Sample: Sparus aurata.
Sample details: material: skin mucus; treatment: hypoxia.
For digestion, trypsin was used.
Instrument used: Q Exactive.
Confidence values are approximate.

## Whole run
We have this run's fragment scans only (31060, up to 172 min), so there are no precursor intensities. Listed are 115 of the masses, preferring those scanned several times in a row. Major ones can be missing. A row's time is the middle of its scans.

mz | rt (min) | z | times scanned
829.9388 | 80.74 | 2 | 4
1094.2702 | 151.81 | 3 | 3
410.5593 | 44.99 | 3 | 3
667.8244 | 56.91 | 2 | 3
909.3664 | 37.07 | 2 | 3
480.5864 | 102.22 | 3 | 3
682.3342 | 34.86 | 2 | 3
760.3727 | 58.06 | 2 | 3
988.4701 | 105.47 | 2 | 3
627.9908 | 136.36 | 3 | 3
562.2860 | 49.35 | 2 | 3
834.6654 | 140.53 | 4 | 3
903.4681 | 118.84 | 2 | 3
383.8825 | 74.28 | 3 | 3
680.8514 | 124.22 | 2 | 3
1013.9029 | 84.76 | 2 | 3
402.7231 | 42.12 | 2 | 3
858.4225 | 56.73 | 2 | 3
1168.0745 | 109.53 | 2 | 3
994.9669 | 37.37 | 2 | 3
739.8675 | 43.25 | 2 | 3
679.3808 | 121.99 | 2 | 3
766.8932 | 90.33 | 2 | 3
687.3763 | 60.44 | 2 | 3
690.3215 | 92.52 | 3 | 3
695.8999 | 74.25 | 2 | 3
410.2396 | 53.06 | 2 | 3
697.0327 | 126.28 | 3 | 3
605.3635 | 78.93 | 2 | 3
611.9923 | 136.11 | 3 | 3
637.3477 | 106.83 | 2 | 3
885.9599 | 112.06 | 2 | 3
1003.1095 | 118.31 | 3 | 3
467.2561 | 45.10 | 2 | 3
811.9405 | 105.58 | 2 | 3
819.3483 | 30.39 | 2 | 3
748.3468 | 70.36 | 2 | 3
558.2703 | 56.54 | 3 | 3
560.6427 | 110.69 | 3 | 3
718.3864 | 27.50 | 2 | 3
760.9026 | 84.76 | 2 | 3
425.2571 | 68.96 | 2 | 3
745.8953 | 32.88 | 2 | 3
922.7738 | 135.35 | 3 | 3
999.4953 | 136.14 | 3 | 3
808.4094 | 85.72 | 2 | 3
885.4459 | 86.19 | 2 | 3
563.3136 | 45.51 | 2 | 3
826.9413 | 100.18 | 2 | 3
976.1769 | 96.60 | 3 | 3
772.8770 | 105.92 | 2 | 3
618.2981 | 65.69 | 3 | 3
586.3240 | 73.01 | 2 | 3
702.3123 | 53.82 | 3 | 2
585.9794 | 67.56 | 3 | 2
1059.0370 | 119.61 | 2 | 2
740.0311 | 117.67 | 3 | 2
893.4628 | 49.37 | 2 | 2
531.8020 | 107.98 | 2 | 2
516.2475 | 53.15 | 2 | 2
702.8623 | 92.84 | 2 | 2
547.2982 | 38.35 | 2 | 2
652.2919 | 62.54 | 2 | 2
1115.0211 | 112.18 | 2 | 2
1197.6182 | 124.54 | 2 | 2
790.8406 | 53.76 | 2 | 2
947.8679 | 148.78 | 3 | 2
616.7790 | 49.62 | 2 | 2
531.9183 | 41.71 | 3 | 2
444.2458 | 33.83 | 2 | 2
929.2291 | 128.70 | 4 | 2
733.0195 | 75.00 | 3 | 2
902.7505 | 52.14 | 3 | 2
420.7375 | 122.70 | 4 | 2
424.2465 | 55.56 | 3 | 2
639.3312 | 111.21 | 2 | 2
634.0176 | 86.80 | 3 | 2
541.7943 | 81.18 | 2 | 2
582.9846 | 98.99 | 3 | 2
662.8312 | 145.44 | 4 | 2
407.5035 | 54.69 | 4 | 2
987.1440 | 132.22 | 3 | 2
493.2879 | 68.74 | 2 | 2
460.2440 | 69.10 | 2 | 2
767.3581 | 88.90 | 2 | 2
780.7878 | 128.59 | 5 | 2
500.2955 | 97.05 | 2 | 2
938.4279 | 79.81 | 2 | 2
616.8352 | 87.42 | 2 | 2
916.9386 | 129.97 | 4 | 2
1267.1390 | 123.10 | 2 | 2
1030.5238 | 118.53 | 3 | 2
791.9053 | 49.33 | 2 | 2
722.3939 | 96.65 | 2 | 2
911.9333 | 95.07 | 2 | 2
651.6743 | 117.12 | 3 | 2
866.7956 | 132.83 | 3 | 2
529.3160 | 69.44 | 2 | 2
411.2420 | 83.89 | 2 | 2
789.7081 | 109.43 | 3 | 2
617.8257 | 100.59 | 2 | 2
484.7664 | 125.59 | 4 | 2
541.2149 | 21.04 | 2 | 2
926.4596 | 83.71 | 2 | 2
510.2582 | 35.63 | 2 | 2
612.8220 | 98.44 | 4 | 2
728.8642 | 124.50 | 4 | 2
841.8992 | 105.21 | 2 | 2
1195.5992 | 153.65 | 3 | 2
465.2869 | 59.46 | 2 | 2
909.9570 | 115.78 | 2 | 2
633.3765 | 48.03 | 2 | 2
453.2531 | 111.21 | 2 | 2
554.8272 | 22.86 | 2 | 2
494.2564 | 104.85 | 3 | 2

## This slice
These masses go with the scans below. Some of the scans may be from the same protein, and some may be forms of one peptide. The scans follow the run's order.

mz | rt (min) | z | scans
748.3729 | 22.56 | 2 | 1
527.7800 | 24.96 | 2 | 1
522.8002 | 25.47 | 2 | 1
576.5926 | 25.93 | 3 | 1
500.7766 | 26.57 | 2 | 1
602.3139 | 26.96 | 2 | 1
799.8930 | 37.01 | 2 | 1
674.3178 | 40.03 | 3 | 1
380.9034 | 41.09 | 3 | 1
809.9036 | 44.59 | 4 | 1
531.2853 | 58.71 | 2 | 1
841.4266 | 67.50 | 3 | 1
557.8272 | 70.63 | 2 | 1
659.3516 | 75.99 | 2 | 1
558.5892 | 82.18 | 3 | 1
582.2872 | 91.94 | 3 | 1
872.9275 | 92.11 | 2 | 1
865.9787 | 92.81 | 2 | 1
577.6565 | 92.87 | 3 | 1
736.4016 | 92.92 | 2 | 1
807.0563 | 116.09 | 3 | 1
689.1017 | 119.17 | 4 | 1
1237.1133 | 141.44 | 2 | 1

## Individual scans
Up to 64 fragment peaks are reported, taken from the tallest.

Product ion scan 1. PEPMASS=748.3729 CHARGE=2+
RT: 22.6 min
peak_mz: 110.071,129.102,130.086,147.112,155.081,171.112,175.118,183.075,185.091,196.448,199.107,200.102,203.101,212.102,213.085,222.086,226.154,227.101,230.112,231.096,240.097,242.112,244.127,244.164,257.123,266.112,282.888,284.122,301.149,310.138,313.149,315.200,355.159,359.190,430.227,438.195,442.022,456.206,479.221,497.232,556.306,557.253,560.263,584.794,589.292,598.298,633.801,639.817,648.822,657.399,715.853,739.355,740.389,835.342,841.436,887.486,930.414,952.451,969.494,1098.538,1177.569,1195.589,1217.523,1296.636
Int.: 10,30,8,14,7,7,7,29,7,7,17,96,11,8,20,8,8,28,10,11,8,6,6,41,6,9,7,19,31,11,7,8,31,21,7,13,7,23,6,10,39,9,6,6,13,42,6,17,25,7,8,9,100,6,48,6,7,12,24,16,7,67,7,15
Best match: AQTPEQTPSPGSAPK (secure)
Explained peaks: 740.389 is y8; 200.102 is b2; 1195.589 is y12; 841.436 is y9; 598.298 is y12++; 244.164 is y2; 556.306 is y6; 301.149 is b3; 355.159 is internal-PEQ; 129.102 is y1-H2O; 183.075 is b2-NH3; 227.101 is internal-PE; 648.822 is y13++; 969.494 is y10; 456.206 is internal-QTPE; 284.122 is b3-NH3; 639.817 is y13-H2O++; 199.107 is internal-TP; 1098.538 is y11; 1296.636 is y13; 147.112 is y1; 589.292 is y12-H2O++; 230.112 is internal-QT; 497.232 is internal-PSPGSA; 315.200 is y3; 130.086 is y1-NH3; 226.154 is y2-H2O; 212.102 is internal-QT-H2O; 185.091 is internal-PS; 313.149 is internal-PGSA; 1177.569 is y12-H2O; 171.112 is internal-TP-CO; 155.081 is internal-PG; 242.112 is internal-SPG

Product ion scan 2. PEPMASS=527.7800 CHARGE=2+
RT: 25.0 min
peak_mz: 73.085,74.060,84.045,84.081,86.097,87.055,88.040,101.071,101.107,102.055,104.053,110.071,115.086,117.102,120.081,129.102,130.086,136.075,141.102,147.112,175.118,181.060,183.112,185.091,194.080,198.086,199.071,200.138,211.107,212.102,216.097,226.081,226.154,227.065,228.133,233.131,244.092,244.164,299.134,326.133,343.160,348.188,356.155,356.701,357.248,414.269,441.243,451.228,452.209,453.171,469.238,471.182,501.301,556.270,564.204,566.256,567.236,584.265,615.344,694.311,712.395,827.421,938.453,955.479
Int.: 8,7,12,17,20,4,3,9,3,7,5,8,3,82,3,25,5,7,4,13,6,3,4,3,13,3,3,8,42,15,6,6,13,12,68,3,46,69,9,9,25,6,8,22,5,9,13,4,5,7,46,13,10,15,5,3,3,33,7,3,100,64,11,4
Best match: VQDPNSGLPK (secure)
Explained peaks: 712.395 is y7; 244.164 is y2; 228.133 is b2; 827.421 is y8; 469.238 is y9-H2O++; 244.092 is internal-QD; 211.107 is b2-NH3; 129.102 is y1-H2O; 343.160 is b3; 356.701 is y7++; 86.097 is immonium L/I; 84.081 is immonium K-NH3; 212.102 is internal-PN; 226.154 is y2-H2O; 147.112 is y1; 84.045 is immonium Q-NH3; 938.453 is y9-NH3; 501.301 is y5; 414.269 is y4; 326.133 is b3-NH3; 299.134 is internal-PNS; 101.071 is immonium Q; 200.138 is a2; 356.155 is internal-PNSG; 615.344 is y6; 216.097 is internal-QD-CO; 348.188 is y7-NH3++; 357.248 is y3; 130.086 is y1-NH3; 955.479 is y9; 87.055 is immonium N; 88.040 is immonium D; 101.107 is immonium K

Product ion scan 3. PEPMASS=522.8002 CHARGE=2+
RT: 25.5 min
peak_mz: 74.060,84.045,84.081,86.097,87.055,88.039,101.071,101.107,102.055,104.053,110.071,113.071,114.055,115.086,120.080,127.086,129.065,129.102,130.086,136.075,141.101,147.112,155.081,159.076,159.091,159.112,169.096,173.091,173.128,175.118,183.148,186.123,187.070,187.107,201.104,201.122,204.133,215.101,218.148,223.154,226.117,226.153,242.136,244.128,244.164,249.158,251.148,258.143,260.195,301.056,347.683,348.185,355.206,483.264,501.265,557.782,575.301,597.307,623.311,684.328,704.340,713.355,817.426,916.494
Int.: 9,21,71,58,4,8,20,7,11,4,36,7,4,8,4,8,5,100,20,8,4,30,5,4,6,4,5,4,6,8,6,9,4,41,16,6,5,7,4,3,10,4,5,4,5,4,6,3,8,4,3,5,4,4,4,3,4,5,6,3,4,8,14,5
Best match: KVLEGEELK (secure)
Explained peaks: 129.102 is y1-H2O; 84.081 is immonium K-NH3; 86.097 is immonium L/I; 147.112 is y1; 84.045 is immonium E-H2O; 130.086 is y1-NH3; 817.426 is y7; 102.055 is immonium E; 260.195 is y2; 101.107 is a1; 916.494 is y8; 704.340 is y6; 575.301 is y5

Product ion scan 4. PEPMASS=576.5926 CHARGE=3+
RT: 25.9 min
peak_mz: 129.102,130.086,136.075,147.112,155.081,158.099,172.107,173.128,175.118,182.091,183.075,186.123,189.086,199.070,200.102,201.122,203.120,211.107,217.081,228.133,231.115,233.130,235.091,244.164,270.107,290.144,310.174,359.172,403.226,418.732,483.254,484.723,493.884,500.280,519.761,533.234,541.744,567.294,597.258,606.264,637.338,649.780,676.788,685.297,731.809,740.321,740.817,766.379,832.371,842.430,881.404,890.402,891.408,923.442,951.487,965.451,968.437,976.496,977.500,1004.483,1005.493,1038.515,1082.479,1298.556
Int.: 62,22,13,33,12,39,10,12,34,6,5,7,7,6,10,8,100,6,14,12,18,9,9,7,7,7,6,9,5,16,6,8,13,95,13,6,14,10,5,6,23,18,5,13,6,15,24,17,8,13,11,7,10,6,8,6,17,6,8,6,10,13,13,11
Best match: MVQASENSDEHPLDR (secure)
Explained peaks: 203.120 is a2; 500.280 is y4; 175.118 is y1; 740.817 is y13-NH3++; 637.338 is y5; 231.115 is b2; 649.780 is y11++; 766.379 is y6; 968.437 is y8; 740.321 is y13-H2O++; 217.081 is internal-SE; 541.744 is y9++; 685.297 is y12++; 1082.479 is y9; 228.133 is internal-VQ; 1298.556 is y11; 881.404 is y7; 200.102 is internal-QA; 172.107 is internal-QA-CO; 359.172 is b3; 484.723 is y8++; 290.144 is y2; 189.086 is internal-SE-CO; 199.070 is internal-SE-H2O; 606.264 is y10++; 483.254 is y4-NH3; 533.234 is y9-NH3++; 403.226 is y3; 597.258 is y10-H2O++; 676.788 is y12-NH3++

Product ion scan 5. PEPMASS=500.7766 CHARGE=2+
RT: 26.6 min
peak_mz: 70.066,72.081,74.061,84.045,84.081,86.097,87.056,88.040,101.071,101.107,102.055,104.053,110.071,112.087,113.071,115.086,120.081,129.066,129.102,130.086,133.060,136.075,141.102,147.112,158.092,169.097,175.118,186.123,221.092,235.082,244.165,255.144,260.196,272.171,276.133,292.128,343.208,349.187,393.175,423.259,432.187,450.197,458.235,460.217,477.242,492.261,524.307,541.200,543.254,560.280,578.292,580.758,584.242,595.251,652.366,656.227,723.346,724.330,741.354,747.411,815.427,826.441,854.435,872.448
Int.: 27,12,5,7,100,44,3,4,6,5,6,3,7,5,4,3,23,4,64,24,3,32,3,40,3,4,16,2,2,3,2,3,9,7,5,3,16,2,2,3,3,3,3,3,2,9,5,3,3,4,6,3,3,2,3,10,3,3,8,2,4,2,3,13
Best match: KGYQTYIK (secure)
Explained peaks: 84.081 is immonium K-NH3; 129.102 is y1-H2O; 86.097 is immonium L/I; 147.112 is y1; 136.075 is immonium Y; 130.086 is y1-NH3; 872.448 is y7; 260.196 is y2; 492.261 is precursor-NH3++; 741.354 is b6; 84.045 is immonium Q-NH3; 101.071 is immonium Q; 578.292 is b5; 74.061 is immonium T; 101.107 is a1; 524.307 is y4; 169.097 is b2-NH3; 815.427 is y6; 560.280 is b5-H2O; 723.346 is b6-H2O; 854.435 is b7; 423.259 is y3; 450.197 is internal-GYQT; 460.217 is b4-NH3; 724.330 is b6-NH3; 652.366 is y5; 826.441 is a7; 349.187 is b3; 186.123 is b2; 477.242 is b4; 393.175 is internal-YQT

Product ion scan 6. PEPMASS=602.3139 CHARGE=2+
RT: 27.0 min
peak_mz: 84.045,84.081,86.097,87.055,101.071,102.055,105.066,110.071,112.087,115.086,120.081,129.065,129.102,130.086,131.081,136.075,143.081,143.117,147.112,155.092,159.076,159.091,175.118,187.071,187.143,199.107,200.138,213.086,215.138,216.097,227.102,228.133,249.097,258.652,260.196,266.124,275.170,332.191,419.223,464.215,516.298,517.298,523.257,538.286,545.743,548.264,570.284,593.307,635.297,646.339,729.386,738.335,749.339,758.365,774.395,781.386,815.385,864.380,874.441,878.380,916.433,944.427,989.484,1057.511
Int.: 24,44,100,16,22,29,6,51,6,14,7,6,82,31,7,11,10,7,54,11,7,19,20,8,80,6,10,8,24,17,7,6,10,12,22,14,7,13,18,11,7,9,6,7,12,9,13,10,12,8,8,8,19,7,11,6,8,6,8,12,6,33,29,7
Best match: TLSQQEEQLK (secure)
Explained peaks: 86.097 is immonium L/I; 129.102 is y1-H2O; 187.143 is a2; 147.112 is y1; 84.081 is immonium K-NH3; 944.427 is b8; 130.086 is y1-NH3; 989.484 is y8; 102.055 is immonium E; 215.138 is b2; 84.045 is immonium E-H2O; 101.071 is immonium Q; 260.196 is y2; 774.395 is y6; 593.307 is precursor-H2O++; 517.298 is y4; 646.339 is y5; 1057.511 is b9; 916.433 is a8
Probable second peptide in the scan: AATNINNGGLENSESGGAK, 3+, precursor 601.95. Ions: 143.081 is b2; 275.170 is y3; 332.191 is y4; 419.223 is y5; 548.264 is y6; 635.297 is y7; 749.339 is y8; 878.380 is y9

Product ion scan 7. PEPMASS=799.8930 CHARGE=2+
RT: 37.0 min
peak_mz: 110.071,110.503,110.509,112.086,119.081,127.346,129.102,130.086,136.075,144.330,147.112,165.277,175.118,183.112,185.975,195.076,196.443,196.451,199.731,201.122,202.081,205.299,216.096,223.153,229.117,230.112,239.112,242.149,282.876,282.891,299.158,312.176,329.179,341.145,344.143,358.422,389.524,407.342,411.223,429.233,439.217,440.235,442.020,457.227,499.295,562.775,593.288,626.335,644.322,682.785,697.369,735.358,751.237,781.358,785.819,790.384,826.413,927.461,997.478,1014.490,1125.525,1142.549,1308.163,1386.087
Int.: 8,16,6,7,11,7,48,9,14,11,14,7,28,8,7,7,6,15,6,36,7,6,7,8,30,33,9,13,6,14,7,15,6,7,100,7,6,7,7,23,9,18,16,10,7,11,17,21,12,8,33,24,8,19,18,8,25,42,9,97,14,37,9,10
Best match: LDDIQSTEASVQHR (secure)
Explained peaks: 344.143 is b3; 1014.490 is y9; 927.461 is y8; 1142.549 is y10; 201.122 is a2; 697.369 is y6; 229.117 is b2; 175.118 is y1; 826.413 is y7; 429.233 is a4; 626.335 is y5; 440.235 is y3; 312.176 is y2; 1125.525 is y10-NH3; 242.149 is internal-IQ; 562.775 is y10-H2O++; 457.227 is b4; 439.217 is b4-H2O; 110.071 is immonium H; 216.096 is internal-QS; 112.086 is immonium R-NH3; 329.179 is internal-IQS

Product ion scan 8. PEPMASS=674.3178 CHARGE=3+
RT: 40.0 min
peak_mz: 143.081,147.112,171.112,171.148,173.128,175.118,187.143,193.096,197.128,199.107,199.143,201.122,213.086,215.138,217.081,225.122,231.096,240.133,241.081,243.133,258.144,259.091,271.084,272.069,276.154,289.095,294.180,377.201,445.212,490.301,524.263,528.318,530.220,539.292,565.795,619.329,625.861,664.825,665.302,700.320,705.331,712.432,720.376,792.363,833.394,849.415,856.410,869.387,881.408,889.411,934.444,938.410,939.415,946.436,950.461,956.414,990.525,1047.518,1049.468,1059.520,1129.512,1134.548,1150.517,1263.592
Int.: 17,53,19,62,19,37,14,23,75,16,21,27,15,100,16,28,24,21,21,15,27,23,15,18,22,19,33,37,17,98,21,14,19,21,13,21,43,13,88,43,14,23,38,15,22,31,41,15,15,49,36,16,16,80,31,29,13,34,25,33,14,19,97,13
Best match: ELEEEKESPTETELTEK (secure)
Explained peaks: 215.138 is a2; 147.112 is y1; 720.376 is y6; 377.201 is y3; 1047.518 is y9; 849.415 is y7; 950.461 is y8; 956.414 is b8-H2O; 225.122 is b2-H2O; 258.144 is y2-H2O; 276.154 is y2; 619.329 is y5; 524.263 is y9++; 1134.548 is y10; 869.387 is b7-H2O; 243.133 is b2; 1263.592 is y11

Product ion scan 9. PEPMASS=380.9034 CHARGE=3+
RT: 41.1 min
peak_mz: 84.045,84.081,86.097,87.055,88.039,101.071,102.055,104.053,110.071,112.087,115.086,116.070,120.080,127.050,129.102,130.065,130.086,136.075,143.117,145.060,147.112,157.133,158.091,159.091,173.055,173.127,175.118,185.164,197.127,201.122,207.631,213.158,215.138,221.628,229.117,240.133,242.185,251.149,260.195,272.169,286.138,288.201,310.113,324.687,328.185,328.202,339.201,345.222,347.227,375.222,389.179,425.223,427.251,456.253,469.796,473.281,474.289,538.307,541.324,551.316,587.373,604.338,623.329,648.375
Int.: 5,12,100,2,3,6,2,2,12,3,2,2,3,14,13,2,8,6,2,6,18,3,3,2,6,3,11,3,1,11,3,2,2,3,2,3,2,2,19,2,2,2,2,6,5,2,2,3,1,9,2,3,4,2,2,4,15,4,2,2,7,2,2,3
Best match: RREIIQGLR (secure)
Explained peaks: 86.097 is immonium L/I; 175.118 is y1; 375.222 is precursor-NH3+++; 101.071 is immonium Q; 84.045 is immonium E-H2O; 473.281 is y4; 427.251 is b7++; 538.307 is b4-NH3; 221.628 is b3++; 345.222 is y3; 425.223 is b3-NH3; 112.087 is immonium R-NH3; 158.091 is y1-NH3; 102.055 is immonium E; 456.253 is y4-NH3; 288.201 is y2

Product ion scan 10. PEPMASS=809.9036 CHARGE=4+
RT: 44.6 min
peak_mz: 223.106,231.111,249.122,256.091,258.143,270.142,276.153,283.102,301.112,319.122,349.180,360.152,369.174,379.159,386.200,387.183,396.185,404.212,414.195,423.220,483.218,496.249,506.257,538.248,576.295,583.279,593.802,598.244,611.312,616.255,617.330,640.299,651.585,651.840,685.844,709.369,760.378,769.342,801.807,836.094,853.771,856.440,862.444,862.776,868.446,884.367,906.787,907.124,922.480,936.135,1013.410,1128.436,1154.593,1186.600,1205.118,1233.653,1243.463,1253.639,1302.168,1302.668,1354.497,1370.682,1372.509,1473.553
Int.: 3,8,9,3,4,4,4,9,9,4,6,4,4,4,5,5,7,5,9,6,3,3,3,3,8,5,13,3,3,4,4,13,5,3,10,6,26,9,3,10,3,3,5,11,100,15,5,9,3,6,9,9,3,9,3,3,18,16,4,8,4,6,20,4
Best match: GSSSLSDPPTANIRPTPSTPSPSNKPSPSTGSK (probable)
Explained peaks: 868.446 is y26+++; 760.378 is y8; 1253.639 is y25++; 593.802 is y12++; 685.844 is y14++; 836.094 is y25+++; 301.112 is b4-H2O; 907.124 is y27+++ 13C; 1186.600 is y12; 414.195 is b5-H2O; 576.295 is y6; 1302.668 is y26++ 13C; 1370.682 is y14; 387.183 is internal-TPST; 906.787 is y27+++; 270.142 is internal-PTA; 369.174 is internal-PSPS; 1302.168 is y26++; 616.255 is b7-H2O; 319.122 is b4; 1205.118 is y24++; 611.312 is internal-PSPSNK; 483.218 is internal-PSPSN; 1154.593 is y23++
Probable second peptide in the scan: FTEDDEDEGSFSSR, 2+, precursor 810.82. Ions: 249.122 is b2; 349.180 is y3; 496.249 is y4; 583.279 is y5; 640.299 is y6; 769.342 is y7; 884.367 is y8; 1013.410 is y9; 1128.436 is y10; 1243.463 is y11; 1372.509 is y12; 1473.553 is y13

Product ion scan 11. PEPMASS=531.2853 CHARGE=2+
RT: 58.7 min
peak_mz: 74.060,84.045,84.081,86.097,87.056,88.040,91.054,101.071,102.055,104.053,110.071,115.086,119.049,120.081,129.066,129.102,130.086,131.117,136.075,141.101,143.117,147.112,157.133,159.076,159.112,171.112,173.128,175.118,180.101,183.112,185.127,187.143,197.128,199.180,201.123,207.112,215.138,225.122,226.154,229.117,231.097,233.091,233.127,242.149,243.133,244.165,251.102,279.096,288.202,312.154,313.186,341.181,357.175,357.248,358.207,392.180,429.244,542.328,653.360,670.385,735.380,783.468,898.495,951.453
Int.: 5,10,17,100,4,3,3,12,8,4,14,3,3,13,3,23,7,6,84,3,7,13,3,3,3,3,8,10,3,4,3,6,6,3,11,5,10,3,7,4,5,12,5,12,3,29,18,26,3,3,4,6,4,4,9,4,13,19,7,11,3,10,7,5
Best match: YDLQLANPK (secure)
Explained peaks: 86.097 is immonium L/I; 136.075 is immonium Y; 244.165 is y2; 279.096 is b2; 129.102 is y1-H2O; 542.328 is y5; 251.102 is a2; 84.081 is immonium K-NH3; 147.112 is y1; 429.244 is y4; 242.149 is internal-LQ; 101.071 is immonium Q; 670.385 is y6; 201.123 is internal-DL-CO; 84.045 is immonium Q-NH3; 783.468 is y7; 358.207 is y3; 653.360 is y6-NH3; 898.495 is y8; 226.154 is y2-H2O; 130.086 is y1-NH3; 341.181 is y3-NH3; 357.175 is internal-DLQ; 87.056 is immonium N; 313.186 is internal-QLA; 392.180 is b3; 229.117 is internal-DL; 88.040 is immonium D; 185.127 is internal-LA; 157.133 is internal-LA-CO

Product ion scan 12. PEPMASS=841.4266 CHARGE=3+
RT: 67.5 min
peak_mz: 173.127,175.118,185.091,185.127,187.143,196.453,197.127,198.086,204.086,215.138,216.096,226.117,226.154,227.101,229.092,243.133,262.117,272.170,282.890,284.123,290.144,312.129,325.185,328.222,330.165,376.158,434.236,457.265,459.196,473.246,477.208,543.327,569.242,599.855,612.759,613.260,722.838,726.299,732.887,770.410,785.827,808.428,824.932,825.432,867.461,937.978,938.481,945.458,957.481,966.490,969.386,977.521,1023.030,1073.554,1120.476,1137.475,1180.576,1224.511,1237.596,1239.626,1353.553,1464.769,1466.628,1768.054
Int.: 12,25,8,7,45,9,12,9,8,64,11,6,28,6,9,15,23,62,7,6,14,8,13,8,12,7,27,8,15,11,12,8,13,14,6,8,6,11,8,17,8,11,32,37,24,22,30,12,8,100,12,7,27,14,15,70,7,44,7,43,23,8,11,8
Best match: FNNTIGPEPSPKPSTSPPSLGSPGR as its M+1 isotope (secure)
Explained peaks: 966.490 is y20++; 1239.626 is y13; 825.432 is y17++ 13C; 824.932 is y17++; 938.481 is y19++ 13C; 1023.030 is y21++; 434.236 is y9++; 175.118 is y1; 867.461 is y9; 262.117 is b2; 937.978 is y19++; 770.410 is y8; 459.196 is b4-H2O; 1073.554 is y22++; 477.208 is b4; 473.246 is y5; 732.887 is y15++; 1464.769 is y15; 957.481 is y20-H2O++; 376.158 is b3; 284.123 is internal-GPE

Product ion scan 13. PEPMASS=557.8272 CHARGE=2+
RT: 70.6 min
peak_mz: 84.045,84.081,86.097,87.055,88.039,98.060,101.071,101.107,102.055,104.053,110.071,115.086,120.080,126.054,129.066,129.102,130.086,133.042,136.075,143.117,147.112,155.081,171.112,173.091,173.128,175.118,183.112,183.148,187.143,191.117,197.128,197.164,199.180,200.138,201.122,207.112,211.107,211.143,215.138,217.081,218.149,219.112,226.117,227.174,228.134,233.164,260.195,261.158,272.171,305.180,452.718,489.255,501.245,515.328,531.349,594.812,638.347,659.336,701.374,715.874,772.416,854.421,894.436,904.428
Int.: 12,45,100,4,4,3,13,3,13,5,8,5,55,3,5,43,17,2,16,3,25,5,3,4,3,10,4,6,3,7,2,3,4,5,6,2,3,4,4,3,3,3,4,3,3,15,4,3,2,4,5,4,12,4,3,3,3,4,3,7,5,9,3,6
Best match: LNQDIVTALK (probable)
Explained peaks: 86.097 is immonium L/I; 84.081 is immonium K-NH3; 129.102 is y1-H2O; 147.112 is y1; 130.086 is y1-NH3; 101.071 is immonium Q; 84.045 is immonium Q-NH3; 200.138 is a2; 87.055 is immonium N; 260.195 is y2; 88.039 is immonium D; 101.107 is immonium K; 228.134 is b2; 211.107 is b2-NH3; 531.349 is y5

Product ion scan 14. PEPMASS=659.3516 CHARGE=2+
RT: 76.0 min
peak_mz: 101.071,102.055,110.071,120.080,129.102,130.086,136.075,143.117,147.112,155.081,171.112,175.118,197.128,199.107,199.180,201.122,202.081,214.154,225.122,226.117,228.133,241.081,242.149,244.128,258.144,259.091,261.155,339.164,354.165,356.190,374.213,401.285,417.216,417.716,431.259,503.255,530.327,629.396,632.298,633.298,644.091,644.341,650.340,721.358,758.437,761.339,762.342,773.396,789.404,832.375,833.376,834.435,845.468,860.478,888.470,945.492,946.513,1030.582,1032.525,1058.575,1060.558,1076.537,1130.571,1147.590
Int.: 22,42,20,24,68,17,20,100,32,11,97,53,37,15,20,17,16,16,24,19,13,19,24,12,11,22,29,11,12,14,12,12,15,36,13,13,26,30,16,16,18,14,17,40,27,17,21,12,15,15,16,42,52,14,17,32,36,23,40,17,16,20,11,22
Best match: GLSNTSEVELLR (secure)
Explained peaks: 143.117 is a2; 171.112 is b2; 175.118 is y1; 845.468 is y7; 102.055 is immonium E; 946.513 is y8; 629.396 is y5; 758.437 is y6; 530.327 is y4; 1147.590 is y10; 650.340 is precursor-H2O++; 1060.558 is y9; 401.285 is y3; 1130.571 is y10-NH3; 258.144 is b3

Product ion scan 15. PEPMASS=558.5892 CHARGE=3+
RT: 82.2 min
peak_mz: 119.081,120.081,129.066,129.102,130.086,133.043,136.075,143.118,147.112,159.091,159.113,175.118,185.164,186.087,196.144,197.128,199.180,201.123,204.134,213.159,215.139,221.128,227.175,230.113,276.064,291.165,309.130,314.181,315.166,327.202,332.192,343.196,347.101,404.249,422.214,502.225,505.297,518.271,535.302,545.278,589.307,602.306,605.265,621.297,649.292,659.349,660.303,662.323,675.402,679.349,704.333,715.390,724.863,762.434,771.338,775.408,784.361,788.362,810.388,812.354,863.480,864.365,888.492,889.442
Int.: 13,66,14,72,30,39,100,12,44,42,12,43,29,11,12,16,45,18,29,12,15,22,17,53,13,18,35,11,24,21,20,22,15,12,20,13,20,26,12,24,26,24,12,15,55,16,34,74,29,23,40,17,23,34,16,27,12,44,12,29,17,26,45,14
Best match: GNHIISGMC[+57.0215]DAWQGK (secure)
Explained peaks: 662.323 is b7-NH3; 129.102 is y1-H2O; 147.112 is y1; 159.091 is immonium W; 704.333 is y6; 133.043 is immonium C(cam); 309.130 is b3; 130.086 is y1-NH3; 204.134 is y2; 864.365 is y7; 589.307 is y5; 518.271 is y4; 315.166 is y3-NH3; 679.349 is b7; 422.214 is b4; 332.192 is y3; 347.101 is internal-C[+57.0215]DA; 535.302 is b5; 810.388 is b8; 314.181 is y3-H2O
Probable second peptide in the scan: DRETFYTSGLTLGSK, 3+, precursor 558.95. Ions: 291.165 is y3; 404.249 is y4; 502.225 is b4; 505.297 is y5; 649.292 is b5; 675.402 is y7; 762.434 is y8; 812.354 is b6; 863.480 is y9

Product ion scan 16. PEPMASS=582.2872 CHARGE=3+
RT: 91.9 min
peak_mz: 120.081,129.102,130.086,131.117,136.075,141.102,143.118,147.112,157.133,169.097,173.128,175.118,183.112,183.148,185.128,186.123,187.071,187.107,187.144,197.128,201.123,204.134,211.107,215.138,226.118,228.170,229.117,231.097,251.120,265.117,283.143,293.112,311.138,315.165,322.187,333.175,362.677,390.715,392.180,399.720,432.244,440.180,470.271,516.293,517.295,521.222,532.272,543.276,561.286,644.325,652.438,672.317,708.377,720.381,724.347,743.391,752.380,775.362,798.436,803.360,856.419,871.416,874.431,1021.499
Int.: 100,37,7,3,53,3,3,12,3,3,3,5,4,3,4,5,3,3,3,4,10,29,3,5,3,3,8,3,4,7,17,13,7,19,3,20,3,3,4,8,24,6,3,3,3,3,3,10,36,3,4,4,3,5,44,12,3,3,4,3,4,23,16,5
Best match: VKLTEDGMFYEVEGK (secure)
Explained peaks: 120.081 is immonium F; 136.075 is immonium Y; 724.347 is y6; 129.102 is y1-H2O; 561.286 is y5; 204.134 is y2; 432.244 is y4; 871.416 is y7; 333.175 is y3; 315.165 is y3-H2O; 283.143 is internal-FY-CO; 874.431 is b8; 293.112 is internal-YE; 147.112 is y1; 743.391 is b7; 201.123 is internal-EV-CO; 543.276 is y5-H2O; 229.117 is internal-EV; 265.117 is internal-YE-CO; 130.086 is y1-NH3; 311.138 is internal-FY; 440.180 is internal-FYE; 186.123 is y2-H2O; 1021.499 is b9; 215.138 is internal-LT; 392.180 is internal-YEV; 856.419 is b8-H2O; 197.128 is internal-LT-H2O; 211.107 is internal-EV-H2O; 228.170 is b2; 362.677 is y6++; 231.097 is internal-TE; 187.071 is internal-EG; 187.144 is internal-LT-CO; 521.222 is internal-YEVE; 187.107 is y2-NH3

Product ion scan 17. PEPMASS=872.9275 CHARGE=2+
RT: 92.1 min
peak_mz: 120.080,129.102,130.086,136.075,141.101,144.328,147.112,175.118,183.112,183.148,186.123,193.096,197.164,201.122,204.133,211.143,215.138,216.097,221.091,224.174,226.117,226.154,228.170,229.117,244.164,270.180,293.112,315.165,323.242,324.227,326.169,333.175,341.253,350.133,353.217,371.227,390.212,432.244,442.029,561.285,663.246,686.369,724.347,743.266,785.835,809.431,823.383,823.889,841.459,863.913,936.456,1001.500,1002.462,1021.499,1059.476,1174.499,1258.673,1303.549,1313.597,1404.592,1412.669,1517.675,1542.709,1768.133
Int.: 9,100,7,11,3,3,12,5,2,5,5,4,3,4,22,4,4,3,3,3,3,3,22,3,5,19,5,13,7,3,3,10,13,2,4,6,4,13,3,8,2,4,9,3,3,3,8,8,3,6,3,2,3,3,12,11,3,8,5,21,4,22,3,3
The same neutral mass as scan 16, at another charge and at about the same time. Recurring here: scan 16's b2, b9, y1, y2, y3, y4, y5 and y6.
Best match: VKLTEDGMFYEVEGK (secure)
Explained peaks: 129.102 is y1-H2O; 204.133 is y2; 228.170 is b2; 1517.675 is y13; 1404.592 is y12; 341.253 is b3; 432.244 is y4; 315.165 is y3-H2O; 1059.476 is y9; 147.112 is y1; 136.075 is immonium Y; 1174.499 is y10; 333.175 is y3; 724.347 is y6; 120.080 is immonium F; 561.285 is y5; 823.889 is y14++ 13C; 1303.549 is y11; 823.383 is y14++; 130.086 is y1-NH3; 323.242 is b3-H2O; 863.913 is precursor-H2O++; 1313.597 is b11; 186.123 is y2-H2O; 293.112 is internal-YE; 1412.669 is b12; 201.122 is internal-EV-CO; 215.138 is internal-LT; 686.369 is b6; 211.143 is b2-NH3; 1021.499 is b9; 324.227 is b3-NH3; 229.117 is internal-EV; 1002.462 is y8

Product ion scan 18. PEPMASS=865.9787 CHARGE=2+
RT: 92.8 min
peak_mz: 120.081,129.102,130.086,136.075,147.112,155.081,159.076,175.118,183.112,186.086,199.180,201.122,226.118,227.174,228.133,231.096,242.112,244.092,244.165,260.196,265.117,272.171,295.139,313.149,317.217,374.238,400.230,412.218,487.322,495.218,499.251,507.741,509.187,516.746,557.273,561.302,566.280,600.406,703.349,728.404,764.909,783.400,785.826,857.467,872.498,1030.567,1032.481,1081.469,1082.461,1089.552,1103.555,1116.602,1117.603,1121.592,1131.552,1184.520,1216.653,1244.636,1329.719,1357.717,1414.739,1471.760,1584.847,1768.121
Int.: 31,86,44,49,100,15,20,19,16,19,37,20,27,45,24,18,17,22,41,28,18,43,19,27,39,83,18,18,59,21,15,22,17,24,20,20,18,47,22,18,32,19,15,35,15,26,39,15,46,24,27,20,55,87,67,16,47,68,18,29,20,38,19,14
Best match: GRVNFENNTVILGGLK (secure)
Explained peaks: 147.112 is y1; 129.102 is y1-H2O; 374.238 is y4; 1244.636 is b11; 1131.552 is b10; 487.322 is y5; 600.406 is y6; 227.174 is internal-IL; 130.086 is y1-NH3; 317.217 is y3; 1032.481 is b9; 1471.760 is b14; 199.180 is internal-IL-CO; 857.467 is precursor-NH3++; 120.081 is immonium F; 1357.717 is b12; 260.196 is y2; 1103.555 is a10; 228.133 is internal-LGG; 516.746 is b9++; 703.349 is b6; 244.092 is internal-EN; 507.741 is b9-H2O++; 201.122 is internal-TV; 1414.739 is b13; 1584.847 is b15; 1329.719 is a12; 566.280 is b10++; 183.112 is internal-TV-H2O

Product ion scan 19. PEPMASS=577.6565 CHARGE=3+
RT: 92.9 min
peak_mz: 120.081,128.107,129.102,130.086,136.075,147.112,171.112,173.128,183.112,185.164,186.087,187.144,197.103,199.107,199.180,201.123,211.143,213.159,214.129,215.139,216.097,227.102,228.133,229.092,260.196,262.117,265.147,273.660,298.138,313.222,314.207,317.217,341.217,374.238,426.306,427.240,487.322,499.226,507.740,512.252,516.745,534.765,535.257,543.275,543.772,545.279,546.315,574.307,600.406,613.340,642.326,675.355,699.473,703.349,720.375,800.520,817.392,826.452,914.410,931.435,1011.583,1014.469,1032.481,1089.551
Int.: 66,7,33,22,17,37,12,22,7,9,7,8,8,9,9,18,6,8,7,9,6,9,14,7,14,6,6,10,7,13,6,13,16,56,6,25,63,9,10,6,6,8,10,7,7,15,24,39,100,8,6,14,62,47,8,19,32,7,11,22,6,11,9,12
Same neutral mass as scan 18, at another charge and at about the same time. Recurring here: that scan's b9, b9++, y1, y2, y3, y4, y5 and y6.
Best match: GRVNFENNTVILGGLK (secure)
Explained peaks: 600.406 is y6; 120.081 is immonium F; 487.322 is y5; 699.473 is y7; 374.238 is y4; 703.349 is b6; 574.307 is b5; 147.112 is y1; 129.102 is y1-H2O; 817.392 is b7; 427.240 is b4; 546.315 is a5; 173.128 is internal-TV-CO; 130.086 is y1-NH3; 931.435 is b8; 800.520 is y8; 201.123 is internal-TV; 341.217 is internal-ILGG; 260.196 is y2; 228.133 is internal-LGG; 675.355 is a6; 317.217 is y3; 171.112 is internal-LG; 914.410 is b8-NH3; 1014.469 is b9-H2O; 507.740 is b9-H2O++; 1032.481 is b9; 185.164 is internal-VI-CO; 213.159 is internal-VI; 197.103 is b2-NH3; 214.129 is b2; 183.112 is internal-TV-H2O; 229.092 is internal-NN; 1011.583 is y10-NH3; 516.745 is b9++; 262.117 is internal-NF; 314.207 is internal-TVI; 216.097 is internal-NT

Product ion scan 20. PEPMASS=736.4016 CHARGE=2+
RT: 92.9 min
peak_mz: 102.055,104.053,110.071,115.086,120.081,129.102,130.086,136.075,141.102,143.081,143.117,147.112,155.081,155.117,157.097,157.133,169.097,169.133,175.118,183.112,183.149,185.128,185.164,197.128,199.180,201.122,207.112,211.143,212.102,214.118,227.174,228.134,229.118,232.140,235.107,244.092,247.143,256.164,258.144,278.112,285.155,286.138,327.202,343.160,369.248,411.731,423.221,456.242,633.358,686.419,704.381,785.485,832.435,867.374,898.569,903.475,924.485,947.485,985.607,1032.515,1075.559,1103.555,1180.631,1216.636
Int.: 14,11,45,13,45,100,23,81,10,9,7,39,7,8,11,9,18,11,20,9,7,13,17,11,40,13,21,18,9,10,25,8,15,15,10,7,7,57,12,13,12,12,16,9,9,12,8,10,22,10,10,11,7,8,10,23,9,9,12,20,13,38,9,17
Best match: AAILAEAQTDDLIK (secure)
Explained peaks: 129.102 is y1-H2O; 256.164 is b3; 147.112 is y1; 1103.555 is y10; 130.086 is y1-NH3; 903.475 is y8; 1032.515 is y9; 1216.636 is y11; 102.055 is immonium E; 115.086 is a2; 704.381 is y6; 143.081 is b2; 369.248 is b4; 832.435 is y7

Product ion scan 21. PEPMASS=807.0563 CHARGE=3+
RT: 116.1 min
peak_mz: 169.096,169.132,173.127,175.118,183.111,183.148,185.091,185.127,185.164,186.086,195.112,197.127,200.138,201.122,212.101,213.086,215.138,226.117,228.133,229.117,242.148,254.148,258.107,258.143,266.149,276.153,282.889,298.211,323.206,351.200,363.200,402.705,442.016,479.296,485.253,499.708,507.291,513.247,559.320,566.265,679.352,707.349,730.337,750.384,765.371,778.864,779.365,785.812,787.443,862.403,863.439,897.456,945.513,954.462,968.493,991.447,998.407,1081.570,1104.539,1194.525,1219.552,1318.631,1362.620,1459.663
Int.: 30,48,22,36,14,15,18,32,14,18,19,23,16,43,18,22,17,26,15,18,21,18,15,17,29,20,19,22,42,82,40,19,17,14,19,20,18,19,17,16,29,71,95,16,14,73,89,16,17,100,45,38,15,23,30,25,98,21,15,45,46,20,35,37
Best match: GVPAGMPPGVPPPAPVPDYMSEEK (probable)
Explained peaks: 998.407 is y8; 730.337 is y13++; 779.365 is y14++ 13C; 351.200 is internal-PPGV; 778.864 is y14++; 707.349 is b8; 863.439 is b10; 1194.525 is y10; 363.200 is internal-PPPA; 1459.663 is y13; 1362.620 is y12; 266.149 is internal-PPA; 679.352 is a8; 226.117 is internal-PAG; 276.153 is y2; 499.708 is y8++; 513.247 is b6; 485.253 is a6; 254.148 is b3; 258.143 is y2-H2O; 559.320 is internal-PPPAPV

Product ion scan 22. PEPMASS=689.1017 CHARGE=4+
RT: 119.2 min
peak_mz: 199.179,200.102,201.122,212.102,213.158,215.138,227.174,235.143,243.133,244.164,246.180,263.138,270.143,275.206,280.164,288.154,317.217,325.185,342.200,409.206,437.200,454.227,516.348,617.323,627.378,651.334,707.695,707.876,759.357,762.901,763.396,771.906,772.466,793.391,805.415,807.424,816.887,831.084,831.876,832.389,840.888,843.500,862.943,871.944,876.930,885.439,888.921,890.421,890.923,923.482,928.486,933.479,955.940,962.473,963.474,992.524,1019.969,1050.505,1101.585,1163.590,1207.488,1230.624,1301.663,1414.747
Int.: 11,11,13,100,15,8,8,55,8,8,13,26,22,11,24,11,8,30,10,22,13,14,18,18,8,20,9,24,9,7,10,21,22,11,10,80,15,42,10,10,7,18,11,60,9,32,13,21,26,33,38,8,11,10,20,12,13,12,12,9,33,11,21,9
Best match: VYLEEHHPDRVQEFMAGAQGALKK (probable)
Explained peaks: 235.143 is a2; 831.084 is y22+++; 923.482 is y17++; 885.439 is y23+++; 263.138 is b2; 890.923 is b14++ 13C; 772.466 is y8; 890.421 is b14++; 516.348 is y5; 843.500 is y9; 816.887 is b13++; 1019.969 is b17++; 955.940 is b15++; 793.391 is y21+++; 200.102 is internal-AGA; 275.206 is y2; 627.378 is y6-NH3

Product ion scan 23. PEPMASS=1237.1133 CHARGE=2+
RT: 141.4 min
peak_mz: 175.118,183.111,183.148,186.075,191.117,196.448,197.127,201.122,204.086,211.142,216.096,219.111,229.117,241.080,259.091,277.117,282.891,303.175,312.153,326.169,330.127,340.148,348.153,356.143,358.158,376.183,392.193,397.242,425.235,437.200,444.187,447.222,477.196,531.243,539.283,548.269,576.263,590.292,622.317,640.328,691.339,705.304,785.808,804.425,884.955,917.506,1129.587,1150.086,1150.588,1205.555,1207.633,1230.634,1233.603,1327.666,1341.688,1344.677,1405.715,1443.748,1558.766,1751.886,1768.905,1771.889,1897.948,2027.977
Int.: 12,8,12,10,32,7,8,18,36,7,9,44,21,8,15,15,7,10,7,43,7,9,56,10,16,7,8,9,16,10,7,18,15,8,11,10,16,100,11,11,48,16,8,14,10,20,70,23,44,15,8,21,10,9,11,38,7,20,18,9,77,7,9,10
Best match: AFEVEEPLDVNTPDLLTPTGGMK (secure)
Explained peaks: 590.292 is y6; 1768.905 is y17; 1129.587 is y11; 348.153 is b3; 691.339 is y7; 219.111 is b2; 326.169 is internal-PLD; 1344.677 is y13; 191.117 is a2; 1230.634 is y12; 229.117 is internal-EV; 1443.748 is y14; 917.506 is y9; 447.222 is b4; 1558.766 is y15; 201.122 is internal-EV-CO; 705.304 is b6; 358.158 is internal-EVE; 425.235 is internal-PLDV; 576.263 is b5; 277.117 is internal-FE; 259.091 is internal-EE; 804.425 is y8; 183.148 is internal-PL-CO; 640.328 is internal-PLDVNT; 884.955 is y17++; 356.143 is internal-EEP; 548.269 is a5; 340.148 is internal-EVE-H2O; 216.096 is internal-NT; 1897.948 is y18; 1751.886 is y17-NH3; 241.080 is internal-EE-H2O; 392.193 is y4; 211.142 is internal-PL; 376.183 is internal-FEV; 444.187 is internal-PTGGM

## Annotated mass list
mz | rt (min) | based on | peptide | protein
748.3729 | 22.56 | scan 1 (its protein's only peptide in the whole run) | AQTPEQTPSPGSAPK | Microtubule-associated protein futsch-like (A0A671YP83) (rests on one peptide)
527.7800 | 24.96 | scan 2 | VQDPNSGLPK | DBNL
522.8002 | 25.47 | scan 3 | KVLEGEELK | TPR
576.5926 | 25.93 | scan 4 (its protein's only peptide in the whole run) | MVQASENSDEHPLDR | PARP2 (rests on one peptide)
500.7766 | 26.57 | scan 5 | KGYQTYIK | TPT1
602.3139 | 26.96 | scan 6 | TLSQQEEQLK | TPR
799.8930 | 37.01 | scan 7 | LDDIQSTEASVQHR | TPR
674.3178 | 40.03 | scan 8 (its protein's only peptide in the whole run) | ELEEEKESPTETELTEK | MTA3 (rests on one peptide)
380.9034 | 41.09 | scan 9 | RREIIQGLR | GFPT1
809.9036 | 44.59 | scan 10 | GSSSLSDPPTANIRPTPSTPSPSNKPSPSTGSK | TPR
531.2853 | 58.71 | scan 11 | YDLQLANPK | PRPF8
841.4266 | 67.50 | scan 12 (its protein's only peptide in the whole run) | FNNTIGPEPSPKPSTSPPSLGSPGR as its M+1 isotope | ARAF (rests on one peptide)
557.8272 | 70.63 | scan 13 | LNQDIVTALK | a variant or close relative of WAPL
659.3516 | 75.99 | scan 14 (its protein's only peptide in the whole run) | GLSNTSEVELLR | RXRB (rests on one peptide)
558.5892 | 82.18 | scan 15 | GNHIISGMC[+57.0215]DAWQGK | TXNIP
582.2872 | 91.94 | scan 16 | VKLTEDGMFYEVEGK | TPT1
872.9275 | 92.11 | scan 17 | VKLTEDGMFYEVEGK | TPT1
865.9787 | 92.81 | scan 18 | GRVNFENNTVILGGLK | GFPT1
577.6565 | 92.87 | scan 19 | GRVNFENNTVILGGLK | GFPT1
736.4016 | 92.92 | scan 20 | AAILAEAQTDDLIK | WAPL
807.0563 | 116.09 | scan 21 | GVPAGMPPGVPPPAPVPDYMSEEK | PRPF8
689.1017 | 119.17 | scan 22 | VYLEEHHPDRVQEFMAGAQGALKK | TPT1
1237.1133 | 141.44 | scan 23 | AFEVEEPLDVNTPDLLTPTGGMK | TXNIP

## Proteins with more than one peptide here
- Scans 3, 6, 7 and 10: 4 peptides of Translocated promoter region, nuclear basket protein (TPR, A0A671VFT2). These scans cover residues 155-168, 316-324, 1211-1220 and 1552-1584 of its 1923 residues.
- Scans 5, 16, 17 and 22: 3 peptides of Translationally-controlled tumor protein homolog (TPT1, A0A671WRH3). These scans cover residues 20-34, 84-91 and 99-122 of its 170 residues.
- Scans 9, 18 and 19: 2 peptides of glutamine--fructose-6-phosphate transaminase (isomerizing) (GFPT1, A0A671UJ77). These scans cover residues 343-358 and 504-512 of its 682 residues.
- Scans 11 and 21: 2 peptides of Pre-mRNA-processing-splicing factor 8 (PRPF8, A0A671XKY5). These scans cover residues 9-32 and 2297-2305 of its 2338 residues.
- Scans 13 and 20: 2 peptides of WAPL cohesin release factor (WAPL, A0A671Y506) or of its close relatives.
- Scans 15 and 23: 2 peptides of Thioredoxin-interacting protein (TXNIP, A0A671WEV4). These scans cover residues 145-167 and 242-256 of its 396 residues.